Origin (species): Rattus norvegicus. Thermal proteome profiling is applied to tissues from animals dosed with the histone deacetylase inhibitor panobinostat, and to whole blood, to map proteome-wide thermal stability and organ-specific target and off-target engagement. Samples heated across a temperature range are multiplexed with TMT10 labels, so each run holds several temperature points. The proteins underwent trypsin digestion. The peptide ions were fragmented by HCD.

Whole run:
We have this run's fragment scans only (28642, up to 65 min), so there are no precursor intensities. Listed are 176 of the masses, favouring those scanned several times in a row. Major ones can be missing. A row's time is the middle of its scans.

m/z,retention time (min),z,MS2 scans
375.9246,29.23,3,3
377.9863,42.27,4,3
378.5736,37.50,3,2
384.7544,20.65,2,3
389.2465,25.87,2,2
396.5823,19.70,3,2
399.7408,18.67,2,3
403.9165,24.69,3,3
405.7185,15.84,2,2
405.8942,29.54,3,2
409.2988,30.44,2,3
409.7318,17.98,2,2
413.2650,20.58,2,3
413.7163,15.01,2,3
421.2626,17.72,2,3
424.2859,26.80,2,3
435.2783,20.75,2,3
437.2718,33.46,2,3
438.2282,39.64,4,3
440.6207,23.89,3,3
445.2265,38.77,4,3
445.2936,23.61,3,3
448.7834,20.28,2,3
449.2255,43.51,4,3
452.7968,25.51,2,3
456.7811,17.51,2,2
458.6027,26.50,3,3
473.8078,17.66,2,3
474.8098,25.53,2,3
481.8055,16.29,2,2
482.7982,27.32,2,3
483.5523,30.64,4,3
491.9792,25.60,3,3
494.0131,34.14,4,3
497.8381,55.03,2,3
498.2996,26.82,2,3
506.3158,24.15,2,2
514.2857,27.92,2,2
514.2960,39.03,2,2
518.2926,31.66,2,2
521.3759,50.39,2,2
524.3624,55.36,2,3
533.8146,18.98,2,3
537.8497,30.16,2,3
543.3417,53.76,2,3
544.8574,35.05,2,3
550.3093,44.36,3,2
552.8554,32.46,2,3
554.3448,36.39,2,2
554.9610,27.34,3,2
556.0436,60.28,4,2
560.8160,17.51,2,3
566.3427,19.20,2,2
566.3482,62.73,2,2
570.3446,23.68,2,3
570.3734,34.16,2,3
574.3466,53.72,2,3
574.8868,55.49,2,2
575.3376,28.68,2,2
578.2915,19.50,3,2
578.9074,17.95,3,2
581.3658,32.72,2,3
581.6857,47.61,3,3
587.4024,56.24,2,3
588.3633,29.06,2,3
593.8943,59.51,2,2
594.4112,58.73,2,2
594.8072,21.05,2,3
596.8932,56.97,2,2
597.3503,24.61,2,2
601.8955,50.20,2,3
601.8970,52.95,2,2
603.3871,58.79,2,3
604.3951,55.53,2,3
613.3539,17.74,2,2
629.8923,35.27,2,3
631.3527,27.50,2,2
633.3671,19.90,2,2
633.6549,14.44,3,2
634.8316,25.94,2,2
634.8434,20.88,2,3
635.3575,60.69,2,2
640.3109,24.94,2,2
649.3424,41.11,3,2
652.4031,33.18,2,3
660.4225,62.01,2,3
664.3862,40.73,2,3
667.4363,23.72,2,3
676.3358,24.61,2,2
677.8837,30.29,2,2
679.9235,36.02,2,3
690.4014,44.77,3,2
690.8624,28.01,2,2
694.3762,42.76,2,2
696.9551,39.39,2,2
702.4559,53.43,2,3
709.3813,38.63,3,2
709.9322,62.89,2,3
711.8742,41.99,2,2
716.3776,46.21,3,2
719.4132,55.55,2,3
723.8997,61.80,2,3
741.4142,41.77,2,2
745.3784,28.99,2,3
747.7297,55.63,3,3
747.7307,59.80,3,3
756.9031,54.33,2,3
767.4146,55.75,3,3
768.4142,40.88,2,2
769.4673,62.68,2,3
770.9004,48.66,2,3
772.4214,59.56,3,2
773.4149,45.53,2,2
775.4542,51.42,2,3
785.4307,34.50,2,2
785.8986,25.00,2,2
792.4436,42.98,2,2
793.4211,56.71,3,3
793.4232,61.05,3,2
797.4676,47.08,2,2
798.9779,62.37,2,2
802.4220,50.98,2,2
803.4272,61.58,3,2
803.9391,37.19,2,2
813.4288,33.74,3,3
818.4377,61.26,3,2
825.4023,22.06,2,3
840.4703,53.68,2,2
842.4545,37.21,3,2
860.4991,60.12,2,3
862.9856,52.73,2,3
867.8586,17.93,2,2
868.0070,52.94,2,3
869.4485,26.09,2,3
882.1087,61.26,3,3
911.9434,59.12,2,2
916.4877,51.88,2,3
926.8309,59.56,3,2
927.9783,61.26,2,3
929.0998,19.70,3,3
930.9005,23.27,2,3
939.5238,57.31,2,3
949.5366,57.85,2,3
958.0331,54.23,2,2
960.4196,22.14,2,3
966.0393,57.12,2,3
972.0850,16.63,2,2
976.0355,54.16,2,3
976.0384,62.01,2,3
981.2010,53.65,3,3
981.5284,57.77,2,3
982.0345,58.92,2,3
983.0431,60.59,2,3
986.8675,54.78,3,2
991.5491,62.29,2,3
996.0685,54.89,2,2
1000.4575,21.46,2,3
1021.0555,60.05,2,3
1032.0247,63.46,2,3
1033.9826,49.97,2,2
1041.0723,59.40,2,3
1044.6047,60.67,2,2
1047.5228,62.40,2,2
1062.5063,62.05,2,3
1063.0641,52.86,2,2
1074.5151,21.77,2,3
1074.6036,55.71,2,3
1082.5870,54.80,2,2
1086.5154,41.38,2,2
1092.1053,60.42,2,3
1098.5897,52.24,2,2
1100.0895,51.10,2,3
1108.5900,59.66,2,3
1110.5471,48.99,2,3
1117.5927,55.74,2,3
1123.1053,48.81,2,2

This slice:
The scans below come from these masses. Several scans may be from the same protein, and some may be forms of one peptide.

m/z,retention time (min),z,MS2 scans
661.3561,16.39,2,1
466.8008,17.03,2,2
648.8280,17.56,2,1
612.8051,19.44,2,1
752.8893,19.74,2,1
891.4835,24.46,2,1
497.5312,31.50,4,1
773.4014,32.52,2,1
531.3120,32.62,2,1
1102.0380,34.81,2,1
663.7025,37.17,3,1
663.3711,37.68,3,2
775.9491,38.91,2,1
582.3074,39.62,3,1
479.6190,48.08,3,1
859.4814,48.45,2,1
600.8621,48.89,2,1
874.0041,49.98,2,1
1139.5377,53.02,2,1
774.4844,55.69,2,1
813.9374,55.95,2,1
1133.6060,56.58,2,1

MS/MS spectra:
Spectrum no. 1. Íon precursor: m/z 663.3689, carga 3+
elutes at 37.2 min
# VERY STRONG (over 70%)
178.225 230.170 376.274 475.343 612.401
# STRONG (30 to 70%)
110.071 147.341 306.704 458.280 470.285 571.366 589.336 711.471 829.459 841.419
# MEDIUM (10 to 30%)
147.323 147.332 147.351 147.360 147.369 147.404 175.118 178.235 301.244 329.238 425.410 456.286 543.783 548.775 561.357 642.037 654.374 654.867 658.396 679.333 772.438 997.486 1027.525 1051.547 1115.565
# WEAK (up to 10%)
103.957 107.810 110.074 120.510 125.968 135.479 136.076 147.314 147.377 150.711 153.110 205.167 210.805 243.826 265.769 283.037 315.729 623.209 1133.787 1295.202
Matched peaks:
376.27 → y1
475.34 → y2
612.40 → y3
306.70 → y3^2+
711.47 → y4
329.24 → b1
458.28 → b2
571.37 → b3
658.40 → b4
772.44 → b6
829.46 → b7
1027.53 → b9-64
301.24 → a1
642.04 → precursor-64^3+
110.07 → imm(H)
230.17 → intact tag
Peptide: [+229.1629]-VELSGGGM[+15.9949]DSVVHVK[+229.1629]
Reliability: 99%

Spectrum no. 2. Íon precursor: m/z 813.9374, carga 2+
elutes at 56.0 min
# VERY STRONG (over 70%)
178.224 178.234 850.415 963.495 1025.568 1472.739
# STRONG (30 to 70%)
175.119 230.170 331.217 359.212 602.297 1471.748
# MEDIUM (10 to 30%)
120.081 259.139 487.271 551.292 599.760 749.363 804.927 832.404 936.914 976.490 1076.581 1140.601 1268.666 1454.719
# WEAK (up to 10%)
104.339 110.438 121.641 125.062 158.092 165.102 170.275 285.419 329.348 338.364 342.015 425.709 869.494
Matched peaks:
175.12 → y1
551.29 → y4
1025.57 → y8
1140.60 → y9
1268.67 → y10
359.21 → b1
487.27 → b2
602.30 → b3
749.36 → b4
850.42 → b5
963.50 → b6
1076.58 → b7
158.09 → y1-17
259.14 → y2-17
832.40 → b5-18
331.22 → a1
804.93 → precursor-18^2+
120.08 → imm(F)
230.17 → intact tag
Peptide: [+229.1629]-EQDFTLIFQTR
Reliability: 99%

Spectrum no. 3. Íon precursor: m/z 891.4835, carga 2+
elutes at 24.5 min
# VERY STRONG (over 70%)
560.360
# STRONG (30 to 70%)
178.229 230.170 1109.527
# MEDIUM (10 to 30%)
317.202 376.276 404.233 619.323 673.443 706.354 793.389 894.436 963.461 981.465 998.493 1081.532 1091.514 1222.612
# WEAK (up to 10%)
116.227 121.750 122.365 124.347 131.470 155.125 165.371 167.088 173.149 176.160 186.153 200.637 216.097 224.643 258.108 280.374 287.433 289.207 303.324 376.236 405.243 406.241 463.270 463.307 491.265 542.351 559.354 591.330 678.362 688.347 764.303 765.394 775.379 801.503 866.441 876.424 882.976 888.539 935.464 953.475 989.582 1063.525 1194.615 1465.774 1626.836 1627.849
Matched peaks:
376.28 → y1
463.31 → y2
560.36 → y3
673.44 → y4
801.50 → y5
888.54 → y6
989.58 → y7
1465.77 → y12
317.20 → b1
404.23 → b2
491.27 → b3
619.32 → b4
706.35 → b5
793.39 → b6
894.44 → b7
981.47 → b8
1109.53 → b9
1222.61 → b10
542.35 → y3-18
688.35 → b5-18
775.38 → b6-18
876.42 → b7-18
963.46 → b8-18
1091.51 → b9-18
289.21 → a1
376.24 → a2
463.27 → a3
591.33 → a4
678.36 → a5
765.39 → a6
866.44 → a7
953.48 → a8
1081.53 → a9
1194.62 → a10
882.98 → precursor-17^2+
216.10 → internal SQ
230.17 → intact tag
Peptide: [+229.1629]-SSSQSSTSQLPSK[+229.1629]
Reliability: 99%

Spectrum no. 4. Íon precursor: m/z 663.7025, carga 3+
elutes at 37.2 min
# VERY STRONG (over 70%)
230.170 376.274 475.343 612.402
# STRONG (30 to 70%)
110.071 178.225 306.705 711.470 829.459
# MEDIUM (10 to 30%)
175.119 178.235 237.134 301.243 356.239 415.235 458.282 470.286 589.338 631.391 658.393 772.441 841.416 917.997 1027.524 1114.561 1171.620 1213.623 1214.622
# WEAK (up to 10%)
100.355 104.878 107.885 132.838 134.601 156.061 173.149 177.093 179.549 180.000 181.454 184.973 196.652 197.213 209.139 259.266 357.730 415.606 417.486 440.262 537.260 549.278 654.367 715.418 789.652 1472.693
Matched peaks:
376.27 → y1
475.34 → y2
612.40 → y3
306.71 → y3^2+
711.47 → y4
356.24 → y4^2+
458.28 → b2
658.39 → b4
715.42 → b5
772.44 → b6
829.46 → b7
1027.52 → b9-64
1114.56 → b10-64
1213.62 → b11-64
301.24 → a1
209.14 → internal VH-28
237.13 → internal VH
110.07 → imm(H)
230.17 → intact tag
1214.62 → b11-64 isotope
Peptide: [+229.1629]-VELSGGGM[+15.9949]DSVVHVK[+229.1629] at M+1
Reliability: 99%

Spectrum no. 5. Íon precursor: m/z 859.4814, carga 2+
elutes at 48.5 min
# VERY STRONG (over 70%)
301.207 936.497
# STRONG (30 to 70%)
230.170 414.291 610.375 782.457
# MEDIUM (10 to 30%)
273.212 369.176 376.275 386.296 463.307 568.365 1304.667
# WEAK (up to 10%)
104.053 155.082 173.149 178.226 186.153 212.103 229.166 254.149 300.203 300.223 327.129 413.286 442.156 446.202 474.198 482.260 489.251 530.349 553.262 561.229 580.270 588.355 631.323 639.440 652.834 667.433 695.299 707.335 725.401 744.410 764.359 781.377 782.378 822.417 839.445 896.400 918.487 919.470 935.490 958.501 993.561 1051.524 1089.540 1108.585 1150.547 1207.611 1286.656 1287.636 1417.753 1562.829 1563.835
Matched peaks:
376.28 → y1
463.31 → y2
610.38 → y3
725.40 → y4
839.45 → y5
936.50 → y6
1051.52 → y7
1207.61 → y9
1304.67 → y10
652.83 → y10^2+
1417.75 → y11
301.21 → b1
414.29 → b2
568.37 → b4
667.43 → b5
782.46 → b6
993.56 → b8
1108.59 → b9
822.42 → y5-17
918.49 → y6-18
919.47 → y6-17
1286.66 → y10-18
1287.64 → y10-17
273.21 → a1
386.30 → a2
639.44 → a5
155.08 → internal PG
212.10 → internal PN
254.15 → internal PGV
327.13 → internal DPN
369.18 → internal PGVD
442.16 → internal DPND
474.20 → internal PNDF
561.23 → internal PNDFS
580.27 → internal PGVDPN
230.17 → intact tag
Peptide: [+229.1629]-ALPGVDPNDFSK[+229.1629]
Reliability: 99%

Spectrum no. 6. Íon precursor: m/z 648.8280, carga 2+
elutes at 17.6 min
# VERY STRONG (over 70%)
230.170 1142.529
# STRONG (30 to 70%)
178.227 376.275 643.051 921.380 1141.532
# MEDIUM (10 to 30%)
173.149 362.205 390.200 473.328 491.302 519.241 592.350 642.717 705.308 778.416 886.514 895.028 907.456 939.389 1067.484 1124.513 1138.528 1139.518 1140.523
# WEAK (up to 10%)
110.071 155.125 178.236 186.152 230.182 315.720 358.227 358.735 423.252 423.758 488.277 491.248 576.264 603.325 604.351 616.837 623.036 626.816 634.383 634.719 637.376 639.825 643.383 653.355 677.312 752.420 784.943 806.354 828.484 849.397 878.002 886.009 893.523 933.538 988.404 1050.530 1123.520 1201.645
Matched peaks:
376.28 → y1
491.30 → y2
592.35 → y3
778.42 → y5
907.46 → y6
390.20 → b1
519.24 → b2
576.26 → b3
705.31 → b4
806.35 → b5
921.38 → b6
362.21 → a1
491.25 → a2
677.31 → a4
639.83 → precursor-18^2+
230.17 → intact tag
Peptide: [+229.1629]-C[+57.0215]EGETDK[+229.1629]
Reliability: 99%

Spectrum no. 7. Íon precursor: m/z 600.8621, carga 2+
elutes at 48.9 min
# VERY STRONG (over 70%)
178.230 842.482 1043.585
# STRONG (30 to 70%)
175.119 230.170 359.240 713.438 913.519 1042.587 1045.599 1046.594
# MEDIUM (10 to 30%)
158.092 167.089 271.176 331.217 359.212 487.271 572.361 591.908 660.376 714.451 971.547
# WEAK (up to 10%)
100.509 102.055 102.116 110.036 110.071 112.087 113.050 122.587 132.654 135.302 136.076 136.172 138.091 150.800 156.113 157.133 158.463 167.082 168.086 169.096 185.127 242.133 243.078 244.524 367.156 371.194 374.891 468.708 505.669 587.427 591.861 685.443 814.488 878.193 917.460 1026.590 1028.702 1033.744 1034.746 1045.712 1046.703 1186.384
Matched peaks:
175.12 → y1
359.24 → y3
714.45 → y6
359.21 → b1
487.27 → b2
713.44 → b4
842.48 → b5
913.52 → b6
158.09 → y1-17
271.18 → y2-17
331.22 → a1
572.36 → a3
685.44 → a4
814.49 → a5
591.86 → precursor-18^2+
157.13 → internal AL-28
185.13 → internal AL
102.06 → imm(E)
112.09 → imm(R-17)
230.17 → intact tag
Peptide: [+229.1629]-EQLLEALR
Reliability: 95%

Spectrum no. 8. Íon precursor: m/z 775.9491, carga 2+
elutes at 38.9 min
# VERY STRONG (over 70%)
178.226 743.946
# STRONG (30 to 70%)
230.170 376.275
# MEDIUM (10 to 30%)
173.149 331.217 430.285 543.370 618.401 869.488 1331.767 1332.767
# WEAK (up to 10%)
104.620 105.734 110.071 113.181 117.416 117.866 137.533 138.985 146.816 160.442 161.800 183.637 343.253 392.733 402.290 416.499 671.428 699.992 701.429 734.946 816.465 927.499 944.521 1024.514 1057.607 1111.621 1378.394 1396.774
Matched peaks:
376.28 → y1
618.40 → y3
331.22 → b1
430.29 → b2
543.37 → b3
671.43 → b4
816.47 → y5-64
944.52 → y6-64
1057.61 → y7-64
869.49 → b6-64
1111.62 → b8-64
402.29 → a2
743.95 → precursor-64^2+
230.17 → intact tag
Peptide: [+229.1629]-TVLQM[+15.9949]DELK[+229.1629]
Reliability: 99%

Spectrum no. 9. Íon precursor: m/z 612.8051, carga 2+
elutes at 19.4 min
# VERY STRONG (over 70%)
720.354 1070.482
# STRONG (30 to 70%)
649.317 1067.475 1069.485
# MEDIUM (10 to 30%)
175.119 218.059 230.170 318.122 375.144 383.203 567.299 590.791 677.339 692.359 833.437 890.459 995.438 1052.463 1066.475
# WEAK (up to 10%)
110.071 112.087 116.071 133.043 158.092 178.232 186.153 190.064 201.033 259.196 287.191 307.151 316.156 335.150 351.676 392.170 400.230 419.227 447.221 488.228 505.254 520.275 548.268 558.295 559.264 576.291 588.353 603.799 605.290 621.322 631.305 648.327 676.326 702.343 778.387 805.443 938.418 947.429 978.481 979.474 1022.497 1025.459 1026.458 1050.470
Matched peaks:
175.12 → y1
335.15 → y2
392.17 → y3
505.25 → y4
576.29 → y5
677.34 → y6
778.39 → y7
938.42 → y8
287.19 → b1
447.22 → b2
548.27 → b3
649.32 → b4
720.35 → b5
833.44 → b6
890.46 → b7
158.09 → y1-17
318.12 → y2-17
375.14 → y3-17
488.23 → y4-17
559.26 → y5-17
631.31 → b4-18
702.34 → b5-18
259.20 → a1
419.23 → a2
520.28 → a3
621.32 → a4
692.36 → a5
805.44 → a6
603.80 → precursor-18^2+
190.06 → internal GC[+57.0215]-28
218.06 → internal GC[+57.0215]
112.09 → imm(R-17)
133.04 → imm(C(cam))
230.17 → intact tag
Peptide: [+229.1629]-GC[+57.0215]TTAIGC[+57.0215]R
Reliability: 99%

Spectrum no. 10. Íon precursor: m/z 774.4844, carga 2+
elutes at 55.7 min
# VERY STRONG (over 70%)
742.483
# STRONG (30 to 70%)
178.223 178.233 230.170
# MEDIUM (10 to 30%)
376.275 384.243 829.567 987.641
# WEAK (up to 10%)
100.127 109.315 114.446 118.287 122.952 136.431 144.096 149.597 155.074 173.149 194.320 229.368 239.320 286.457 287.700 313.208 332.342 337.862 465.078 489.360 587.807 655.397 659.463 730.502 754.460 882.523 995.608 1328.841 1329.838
Matched peaks:
376.28 → y1
489.36 → y2
659.46 → y4
730.50 → y5
829.57 → y6
987.64 → y8
384.24 → b2-64
655.40 → b5-64
754.46 → b6-64
882.52 → b8-64
995.61 → b9-64
742.48 → precursor-64^2+
230.17 → intact tag
Peptide: [+229.1629]-M[+15.9949]AISAVAGILK[+229.1629]
Reliability: 90%

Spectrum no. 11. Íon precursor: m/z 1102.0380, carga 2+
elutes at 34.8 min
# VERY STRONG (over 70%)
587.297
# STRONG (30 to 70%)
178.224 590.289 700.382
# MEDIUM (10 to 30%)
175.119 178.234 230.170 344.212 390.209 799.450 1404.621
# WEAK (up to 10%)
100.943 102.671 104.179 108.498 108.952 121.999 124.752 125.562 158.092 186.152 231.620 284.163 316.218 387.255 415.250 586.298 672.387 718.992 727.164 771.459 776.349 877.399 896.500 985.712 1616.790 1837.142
Matched peaks:
175.12 → y1
390.21 → y4
590.29 → y6
776.35 → y8
877.40 → y9
1404.62 → y14
344.21 → b1
415.25 → b2
587.30 → b4
700.38 → b5
799.45 → b6
896.50 → b7
158.09 → y1-17
316.22 → a1
387.26 → a2
672.39 → a5
771.46 → a6
230.17 → intact tag
Peptide: [+229.1629]-NAGDLVPATEETADAESGAR
Reliability: 99%

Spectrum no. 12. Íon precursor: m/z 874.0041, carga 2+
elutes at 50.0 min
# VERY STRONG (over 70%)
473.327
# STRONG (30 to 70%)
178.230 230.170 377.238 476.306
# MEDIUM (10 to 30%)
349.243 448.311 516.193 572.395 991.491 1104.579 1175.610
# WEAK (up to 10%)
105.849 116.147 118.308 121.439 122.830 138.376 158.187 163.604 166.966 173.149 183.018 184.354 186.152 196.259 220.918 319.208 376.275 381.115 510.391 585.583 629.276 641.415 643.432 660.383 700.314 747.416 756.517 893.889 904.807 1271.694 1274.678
Matched peaks:
376.28 → y1
473.33 → y2
572.40 → y3
643.43 → y4
756.52 → y5
1271.69 → y10
377.24 → b1
476.31 → b2
747.42 → b5
991.49 → b7
1104.58 → b8
1175.61 → b9
1274.68 → b10
349.24 → a1
448.31 → a2
516.19 → internal PSSED
629.28 → internal PSSEDL
230.17 → intact tag
Peptide: [+229.1629]-FVPSSEDLAVPK[+229.1629]
Reliability: 99%

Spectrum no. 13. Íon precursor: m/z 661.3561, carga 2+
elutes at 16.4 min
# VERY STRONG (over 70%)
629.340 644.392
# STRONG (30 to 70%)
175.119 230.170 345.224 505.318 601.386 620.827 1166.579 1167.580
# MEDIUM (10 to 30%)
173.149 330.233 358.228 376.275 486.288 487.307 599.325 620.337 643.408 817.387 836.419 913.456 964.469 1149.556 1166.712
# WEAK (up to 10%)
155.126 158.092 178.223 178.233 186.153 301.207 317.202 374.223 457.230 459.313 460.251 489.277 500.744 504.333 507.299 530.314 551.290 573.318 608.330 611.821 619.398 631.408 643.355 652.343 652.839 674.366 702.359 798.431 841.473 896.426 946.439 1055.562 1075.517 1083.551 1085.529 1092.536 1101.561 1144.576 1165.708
Matched peaks:
376.28 → y1
505.32 → y2
836.42 → y5
964.47 → y6
358.23 → b1
486.29 → b2
573.32 → b3
702.36 → b4
817.39 → b5
946.44 → b6
487.31 → y2-18
330.23 → a1
674.37 → a4
652.34 → precursor-18^2+
652.84 → precursor-17^2+
230.17 → intact tag
Peptide: [+229.1629]-QQSEDEK[+229.1629]
Reliability: 99%

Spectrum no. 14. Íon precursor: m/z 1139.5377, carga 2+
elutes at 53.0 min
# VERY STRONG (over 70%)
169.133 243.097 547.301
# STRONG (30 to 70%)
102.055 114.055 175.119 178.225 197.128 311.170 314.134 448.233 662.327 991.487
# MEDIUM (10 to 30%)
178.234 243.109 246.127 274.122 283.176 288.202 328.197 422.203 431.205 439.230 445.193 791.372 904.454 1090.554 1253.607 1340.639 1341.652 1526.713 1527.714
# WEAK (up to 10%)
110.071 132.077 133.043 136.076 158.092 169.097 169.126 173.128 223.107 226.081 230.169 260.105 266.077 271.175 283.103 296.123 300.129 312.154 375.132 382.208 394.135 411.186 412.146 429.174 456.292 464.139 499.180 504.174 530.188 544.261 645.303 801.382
Matched peaks:
175.12 → y1
288.20 → y2
448.23 → y3
547.30 → y4
662.33 → y5
791.37 → y6
904.45 → y7
991.49 → y8
1090.55 → y9
1253.61 → y10
1340.64 → y11
1526.71 → y13
114.06 → b1
243.10 → b2
314.13 → b3
411.19 → b4
158.09 → y1-17
271.18 → y2-17
431.21 → y3-17
645.30 → y5-17
296.12 → b3-18
169.10 → internal AP
169.13 → internal PV-28
197.13 → internal PV
243.11 → internal NQ
246.13 → internal C[+57.0215]L-28
260.11 → internal VC[+57.0215]
274.12 → internal C[+57.0215]L
300.13 → internal NQG
311.17 → internal PVN
375.13 → internal DVC[+57.0215]
382.21 → internal APVN
429.17 → internal NQGE
439.23 → internal PVNQ
445.19 → internal SLED
504.17 → internal EDVC[+57.0215]
102.06 → imm(E)
133.04 → imm(C(cam))
136.08 → imm(Y)
1341.65 → y11 isotope
1527.71 → y13 isotope
Peptide: [+42.0106]-AEAPVNQGESYVSLEDVC[+57.0215]LR
Reliability: 99%

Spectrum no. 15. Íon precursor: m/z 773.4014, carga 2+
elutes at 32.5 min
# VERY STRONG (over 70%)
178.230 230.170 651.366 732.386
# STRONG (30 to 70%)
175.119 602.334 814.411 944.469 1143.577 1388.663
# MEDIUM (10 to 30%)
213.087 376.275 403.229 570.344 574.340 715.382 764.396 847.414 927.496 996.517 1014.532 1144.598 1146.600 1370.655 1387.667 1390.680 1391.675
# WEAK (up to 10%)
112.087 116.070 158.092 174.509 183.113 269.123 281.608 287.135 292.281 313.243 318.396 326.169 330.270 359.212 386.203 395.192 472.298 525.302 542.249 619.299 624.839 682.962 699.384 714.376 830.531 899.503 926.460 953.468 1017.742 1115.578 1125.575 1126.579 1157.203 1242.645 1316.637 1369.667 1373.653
Matched peaks:
175.12 → y1
403.23 → y3
619.30 → y5
732.39 → y6
847.41 → y7
944.47 → y8
651.37 → y9^2+
602.33 → b3
699.38 → b4
814.41 → b5
927.50 → b6
1014.53 → b7
1143.58 → b8
1242.65 → b9
158.09 → y1-17
287.14 → y2-17
386.20 → y3-17
714.38 → y6-18
926.46 → y8-18
996.52 → b7-18
1125.58 → b8-18
574.34 → a3
899.50 → a6
1115.58 → a8
764.40 → precursor-18^2+
213.09 → internal PD
326.17 → internal PDL
542.25 → internal PDLSE
570.34 → internal DK[+229.1629]P
112.09 → imm(R-17)
230.17 → intact tag
1126.58 → b8-18 isotope
Peptide: [+42.0106]-SDK[+229.1629]PDLSEVER
Reliability: 99%

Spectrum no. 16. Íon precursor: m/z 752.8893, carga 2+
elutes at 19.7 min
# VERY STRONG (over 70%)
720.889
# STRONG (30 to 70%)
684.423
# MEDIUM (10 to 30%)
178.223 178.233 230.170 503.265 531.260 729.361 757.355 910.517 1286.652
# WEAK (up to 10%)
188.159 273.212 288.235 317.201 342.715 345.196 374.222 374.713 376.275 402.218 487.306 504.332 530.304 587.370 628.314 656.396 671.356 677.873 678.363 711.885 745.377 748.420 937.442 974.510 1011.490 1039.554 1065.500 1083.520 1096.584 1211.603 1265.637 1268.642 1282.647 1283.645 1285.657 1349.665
Matched peaks:
376.28 → y1
504.33 → y2
748.42 → y4
374.71 → y4^2+
974.51 → y6
345.20 → b1
402.22 → b2
531.26 → b3
628.31 → b4
757.36 → b5
487.31 → y2-17
587.37 → y3-64
684.42 → y4-64
342.72 → y4-64^2+
910.52 → y6-64
1039.55 → y7-64
1096.58 → y8-64
937.44 → b7-64
1065.50 → b8-64
317.20 → a1
374.22 → a2
503.27 → a3
729.36 → a5
720.89 → precursor-64^2+
230.17 → intact tag
Peptide: [+229.1629]-DGEPEPM[+15.9949]QK[+229.1629]
Reliability: 99%

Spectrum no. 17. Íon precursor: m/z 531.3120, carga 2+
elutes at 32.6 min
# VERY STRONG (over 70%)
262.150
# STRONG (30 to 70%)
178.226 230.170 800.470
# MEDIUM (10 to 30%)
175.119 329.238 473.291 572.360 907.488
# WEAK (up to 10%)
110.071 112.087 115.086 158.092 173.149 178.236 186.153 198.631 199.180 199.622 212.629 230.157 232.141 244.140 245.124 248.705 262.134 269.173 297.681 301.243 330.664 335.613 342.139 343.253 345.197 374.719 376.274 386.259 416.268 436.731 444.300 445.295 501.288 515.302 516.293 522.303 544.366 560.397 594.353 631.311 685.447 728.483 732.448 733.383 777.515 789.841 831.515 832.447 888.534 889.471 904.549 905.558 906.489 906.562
Matched peaks:
175.12 → y1
262.15 → y2
733.38 → y7
329.24 → b1
386.26 → b2
473.29 → b3
572.36 → b4
685.45 → b5
800.47 → b6
158.09 → y1-17
244.14 → y2-18
245.12 → y2-17
301.24 → a1
445.30 → a3
544.37 → a4
522.30 → precursor-18^2+
112.09 → imm(R-17)
230.17 → intact tag
Peptide: [+229.1629]-VGSVLDSR
Reliability: 99%

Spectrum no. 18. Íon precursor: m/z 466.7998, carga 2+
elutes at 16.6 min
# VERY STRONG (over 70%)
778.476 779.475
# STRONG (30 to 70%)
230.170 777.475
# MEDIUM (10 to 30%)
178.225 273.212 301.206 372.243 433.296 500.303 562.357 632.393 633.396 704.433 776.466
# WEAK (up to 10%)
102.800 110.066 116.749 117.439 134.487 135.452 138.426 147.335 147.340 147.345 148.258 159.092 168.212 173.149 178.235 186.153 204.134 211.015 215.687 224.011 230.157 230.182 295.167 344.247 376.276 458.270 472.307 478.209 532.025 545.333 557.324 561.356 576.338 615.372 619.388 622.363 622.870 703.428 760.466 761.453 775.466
Matched peaks: no assignments
Peptide: unidentified

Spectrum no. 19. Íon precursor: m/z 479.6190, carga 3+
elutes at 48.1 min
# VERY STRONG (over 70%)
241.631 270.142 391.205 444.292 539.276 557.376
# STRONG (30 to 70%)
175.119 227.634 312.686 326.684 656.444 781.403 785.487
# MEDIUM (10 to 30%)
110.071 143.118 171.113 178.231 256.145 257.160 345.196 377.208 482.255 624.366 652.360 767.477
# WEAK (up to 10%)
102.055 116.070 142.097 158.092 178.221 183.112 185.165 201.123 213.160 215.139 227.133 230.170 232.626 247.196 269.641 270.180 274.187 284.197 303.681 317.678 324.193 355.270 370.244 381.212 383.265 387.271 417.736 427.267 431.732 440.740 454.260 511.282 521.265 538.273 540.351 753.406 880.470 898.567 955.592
Matched peaks:
175.12 → y1
274.19 → y2
387.27 → y3
444.29 → y4
557.38 → y5
656.44 → y6
785.49 → y7
898.57 → y8
955.59 → y9
345.20 → b1
482.26 → b2
241.63 → b2^2+
539.28 → b3
270.14 → b3^2+
652.36 → b4
326.68 → b4^2+
781.40 → b5
391.21 → b5^2+
880.47 → b6
440.74 → b6^2+
158.09 → y1-17
257.16 → y2-17
370.24 → y3-17
427.27 → y4-17
540.35 → y5-17
767.48 → y7-18
232.63 → b2-18^2+
521.27 → b3-18
317.68 → b4-18^2+
431.73 → b6-18^2+
454.26 → a2
511.28 → a3
624.37 → a4
753.41 → a5
143.12 → internal GL-28
171.11 → internal GL
185.17 → internal VL-28
213.16 → internal VL
270.18 → internal VLG
284.20 → internal LGL
383.27 → internal VLGL
102.06 → imm(E)
110.07 → imm(H)
230.17 → intact tag
Peptide: [+229.1629]-DHGLEVLGLVR
Reliability: 99%

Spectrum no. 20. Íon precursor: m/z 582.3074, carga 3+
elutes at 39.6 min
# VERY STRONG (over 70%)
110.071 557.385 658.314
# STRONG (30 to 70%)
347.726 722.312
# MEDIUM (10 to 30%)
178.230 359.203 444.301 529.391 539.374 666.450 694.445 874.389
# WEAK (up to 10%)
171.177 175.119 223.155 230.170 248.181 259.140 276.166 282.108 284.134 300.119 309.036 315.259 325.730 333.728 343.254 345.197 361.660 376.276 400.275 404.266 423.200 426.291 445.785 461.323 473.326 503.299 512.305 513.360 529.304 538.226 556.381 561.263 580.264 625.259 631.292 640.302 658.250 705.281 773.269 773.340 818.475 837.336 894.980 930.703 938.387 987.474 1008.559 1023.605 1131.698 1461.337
Matched peaks:
175.12 → y1
276.17 → y2
423.20 → y3
538.23 → y4
625.26 → y5
722.31 → y6
361.66 → y6^2+
837.34 → y7
938.39 → y8
343.25 → b1
444.30 → b2
557.39 → b3
694.45 → b4
347.73 → b4^2+
404.27 → b5^2+
1023.61 → b7
512.31 → b7^2+
259.14 → y2-17
359.20 → y3-64
561.26 → y5-64
658.31 → y6-64
705.28 → y6-17
773.34 → y7-64
874.39 → y8-64
987.47 → y9-64
426.29 → b2-18
539.37 → b3-18
445.79 → b6-18^2+
503.30 → b7-18^2+
315.26 → a1
529.39 → a3
666.45 → a4
282.11 → internal DPS-18
300.12 → internal DPS
110.07 → imm(H)
230.17 → intact tag
Peptide: [+229.1629]-ITLHITDPSDM[+15.9949]TR
Reliability: 99%

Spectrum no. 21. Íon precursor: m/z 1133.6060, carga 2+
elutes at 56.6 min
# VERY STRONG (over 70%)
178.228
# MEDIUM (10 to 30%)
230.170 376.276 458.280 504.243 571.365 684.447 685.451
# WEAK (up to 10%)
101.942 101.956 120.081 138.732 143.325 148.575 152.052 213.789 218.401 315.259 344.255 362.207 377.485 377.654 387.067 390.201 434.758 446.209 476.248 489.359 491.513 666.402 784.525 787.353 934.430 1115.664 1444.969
Matched peaks:
376.28 → y1
489.36 → y2
390.20 → b1
504.24 → b2
787.35 → b5
934.43 → b6
362.21 → a1
476.25 → a2
120.08 → imm(F)
230.17 → intact tag
Peptide: [+229.1629]-C[+57.0215]NPGEFC[+57.0215]QETVLLIK[+229.1629]
Reliability: 90%

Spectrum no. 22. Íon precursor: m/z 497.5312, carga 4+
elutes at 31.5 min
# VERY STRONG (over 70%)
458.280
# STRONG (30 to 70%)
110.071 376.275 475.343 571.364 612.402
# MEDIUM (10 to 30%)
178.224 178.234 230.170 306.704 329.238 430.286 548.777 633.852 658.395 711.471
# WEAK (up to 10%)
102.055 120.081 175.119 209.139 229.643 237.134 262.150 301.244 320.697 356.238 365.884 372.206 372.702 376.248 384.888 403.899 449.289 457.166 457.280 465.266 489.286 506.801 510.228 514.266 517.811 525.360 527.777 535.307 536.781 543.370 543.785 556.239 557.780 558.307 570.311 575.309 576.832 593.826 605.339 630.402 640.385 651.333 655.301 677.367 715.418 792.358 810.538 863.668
Matched peaks:
376.28 → y1
475.34 → y2
612.40 → y3
306.70 → y3^2+
711.47 → y4
356.24 → y4^2+
810.54 → y5
449.29 → y6^2+
506.80 → y7^2+
102.06 → imm(E)
110.07 → imm(H)
230.17 → intact tag
Peptide: [+229.1629]-IELSGGGMDSVVHVK[+229.1629] at M+1
Reliability: 99%

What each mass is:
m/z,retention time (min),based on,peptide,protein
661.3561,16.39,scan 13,[+229.1629]-QQSEDEK[+229.1629],Usp19
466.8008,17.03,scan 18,unlabelled,-
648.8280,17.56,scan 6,[+229.1629]-C[+57.0215]EGETDK[+229.1629],Cdkn2aip
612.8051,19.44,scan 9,[+229.1629]-GC[+57.0215]TTAIGC[+57.0215]R,Tex101
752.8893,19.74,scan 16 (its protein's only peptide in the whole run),[+229.1629]-DGEPEPM[+15.9949]QK[+229.1629],Rbbp5 (rests on one peptide)
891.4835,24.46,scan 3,[+229.1629]-SSSQSSTSQLPSK[+229.1629],Cdkn2aip
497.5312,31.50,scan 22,[+229.1629]-IELSGGGMDSVVHVK[+229.1629] at M+1,Tex101
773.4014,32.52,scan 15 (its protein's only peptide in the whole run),[+42.0106]-SDK[+229.1629]PDLSEVER,Tmsb15a (rests on one peptide)
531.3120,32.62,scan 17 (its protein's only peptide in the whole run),[+229.1629]-VGSVLDSR,Dmxl2 (rests on one peptide)
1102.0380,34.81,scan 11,[+229.1629]-NAGDLVPATEETADAESGAR,Cdkn2aip
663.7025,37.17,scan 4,[+229.1629]-VELSGGGM[+15.9949]DSVVHVK[+229.1629] at M+1,a variant or close relative of Tex101
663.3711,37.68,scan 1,[+229.1629]-VELSGGGM[+15.9949]DSVVHVK[+229.1629],a variant or close relative of Tex101
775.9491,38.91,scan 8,[+229.1629]-TVLQM[+15.9949]DELK[+229.1629],Mtrex
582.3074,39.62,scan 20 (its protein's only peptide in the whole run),[+229.1629]-ITLHITDPSDM[+15.9949]TR,Zpr1 (rests on one peptide)
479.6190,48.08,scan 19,[+229.1629]-DHGLEVLGLVR,Nudt16
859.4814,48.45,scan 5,[+229.1629]-ALPGVDPNDFSK[+229.1629],Psme4
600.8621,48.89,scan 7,[+229.1629]-EQLLEALR,Nudt16
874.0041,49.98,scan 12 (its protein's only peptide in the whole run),[+229.1629]-FVPSSEDLAVPK[+229.1629],Pwwp3b (rests on one peptide)
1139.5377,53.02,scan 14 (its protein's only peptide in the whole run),[+42.0106]-AEAPVNQGESYVSLEDVC[+57.0215]LR,RCG41957 (A6JUQ4) (rests on one peptide)
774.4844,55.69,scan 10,[+229.1629]-M[+15.9949]AISAVAGILK[+229.1629],Psme4
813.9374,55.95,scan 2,[+229.1629]-EQDFTLIFQTR,Usp19
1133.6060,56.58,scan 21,[+229.1629]-C[+57.0215]NPGEFC[+57.0215]QETVLLIK[+229.1629],Tex101

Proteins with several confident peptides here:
- Scans 1, 4, 9, 21 and 22: 4 peptides of Testis-expressed protein 101 (Tex101, Q924B5) or of its close relatives.
- Scans 2 and 13: 2 peptides of Ubiquitin carboxyl-terminal hydrolase 19 (Usp19, A6I361). These scans cover residues 356-366 and 839-845 of its 1359 residues.
- Scans 3, 6 and 11: 3 peptides of CDKN2A-interacting protein (Cdkn2aip, Q5U2X0). These scans cover residues 24-30, 42-61 and 389-401 of its 570 residues.
- Scans 5 and 10: 2 peptides of Proteasome activator complex subunit 4 (Psme4, A0A0G2KAX0). These scans cover residues 510-521 and 1225-1235 of its 1865 residues.
- Scans 7 and 19: 2 peptides of U8 snoRNA-decapping enzyme (Nudt16, G3V7P6). These scans cover residues 155-165 and 192-199 of its 218 residues.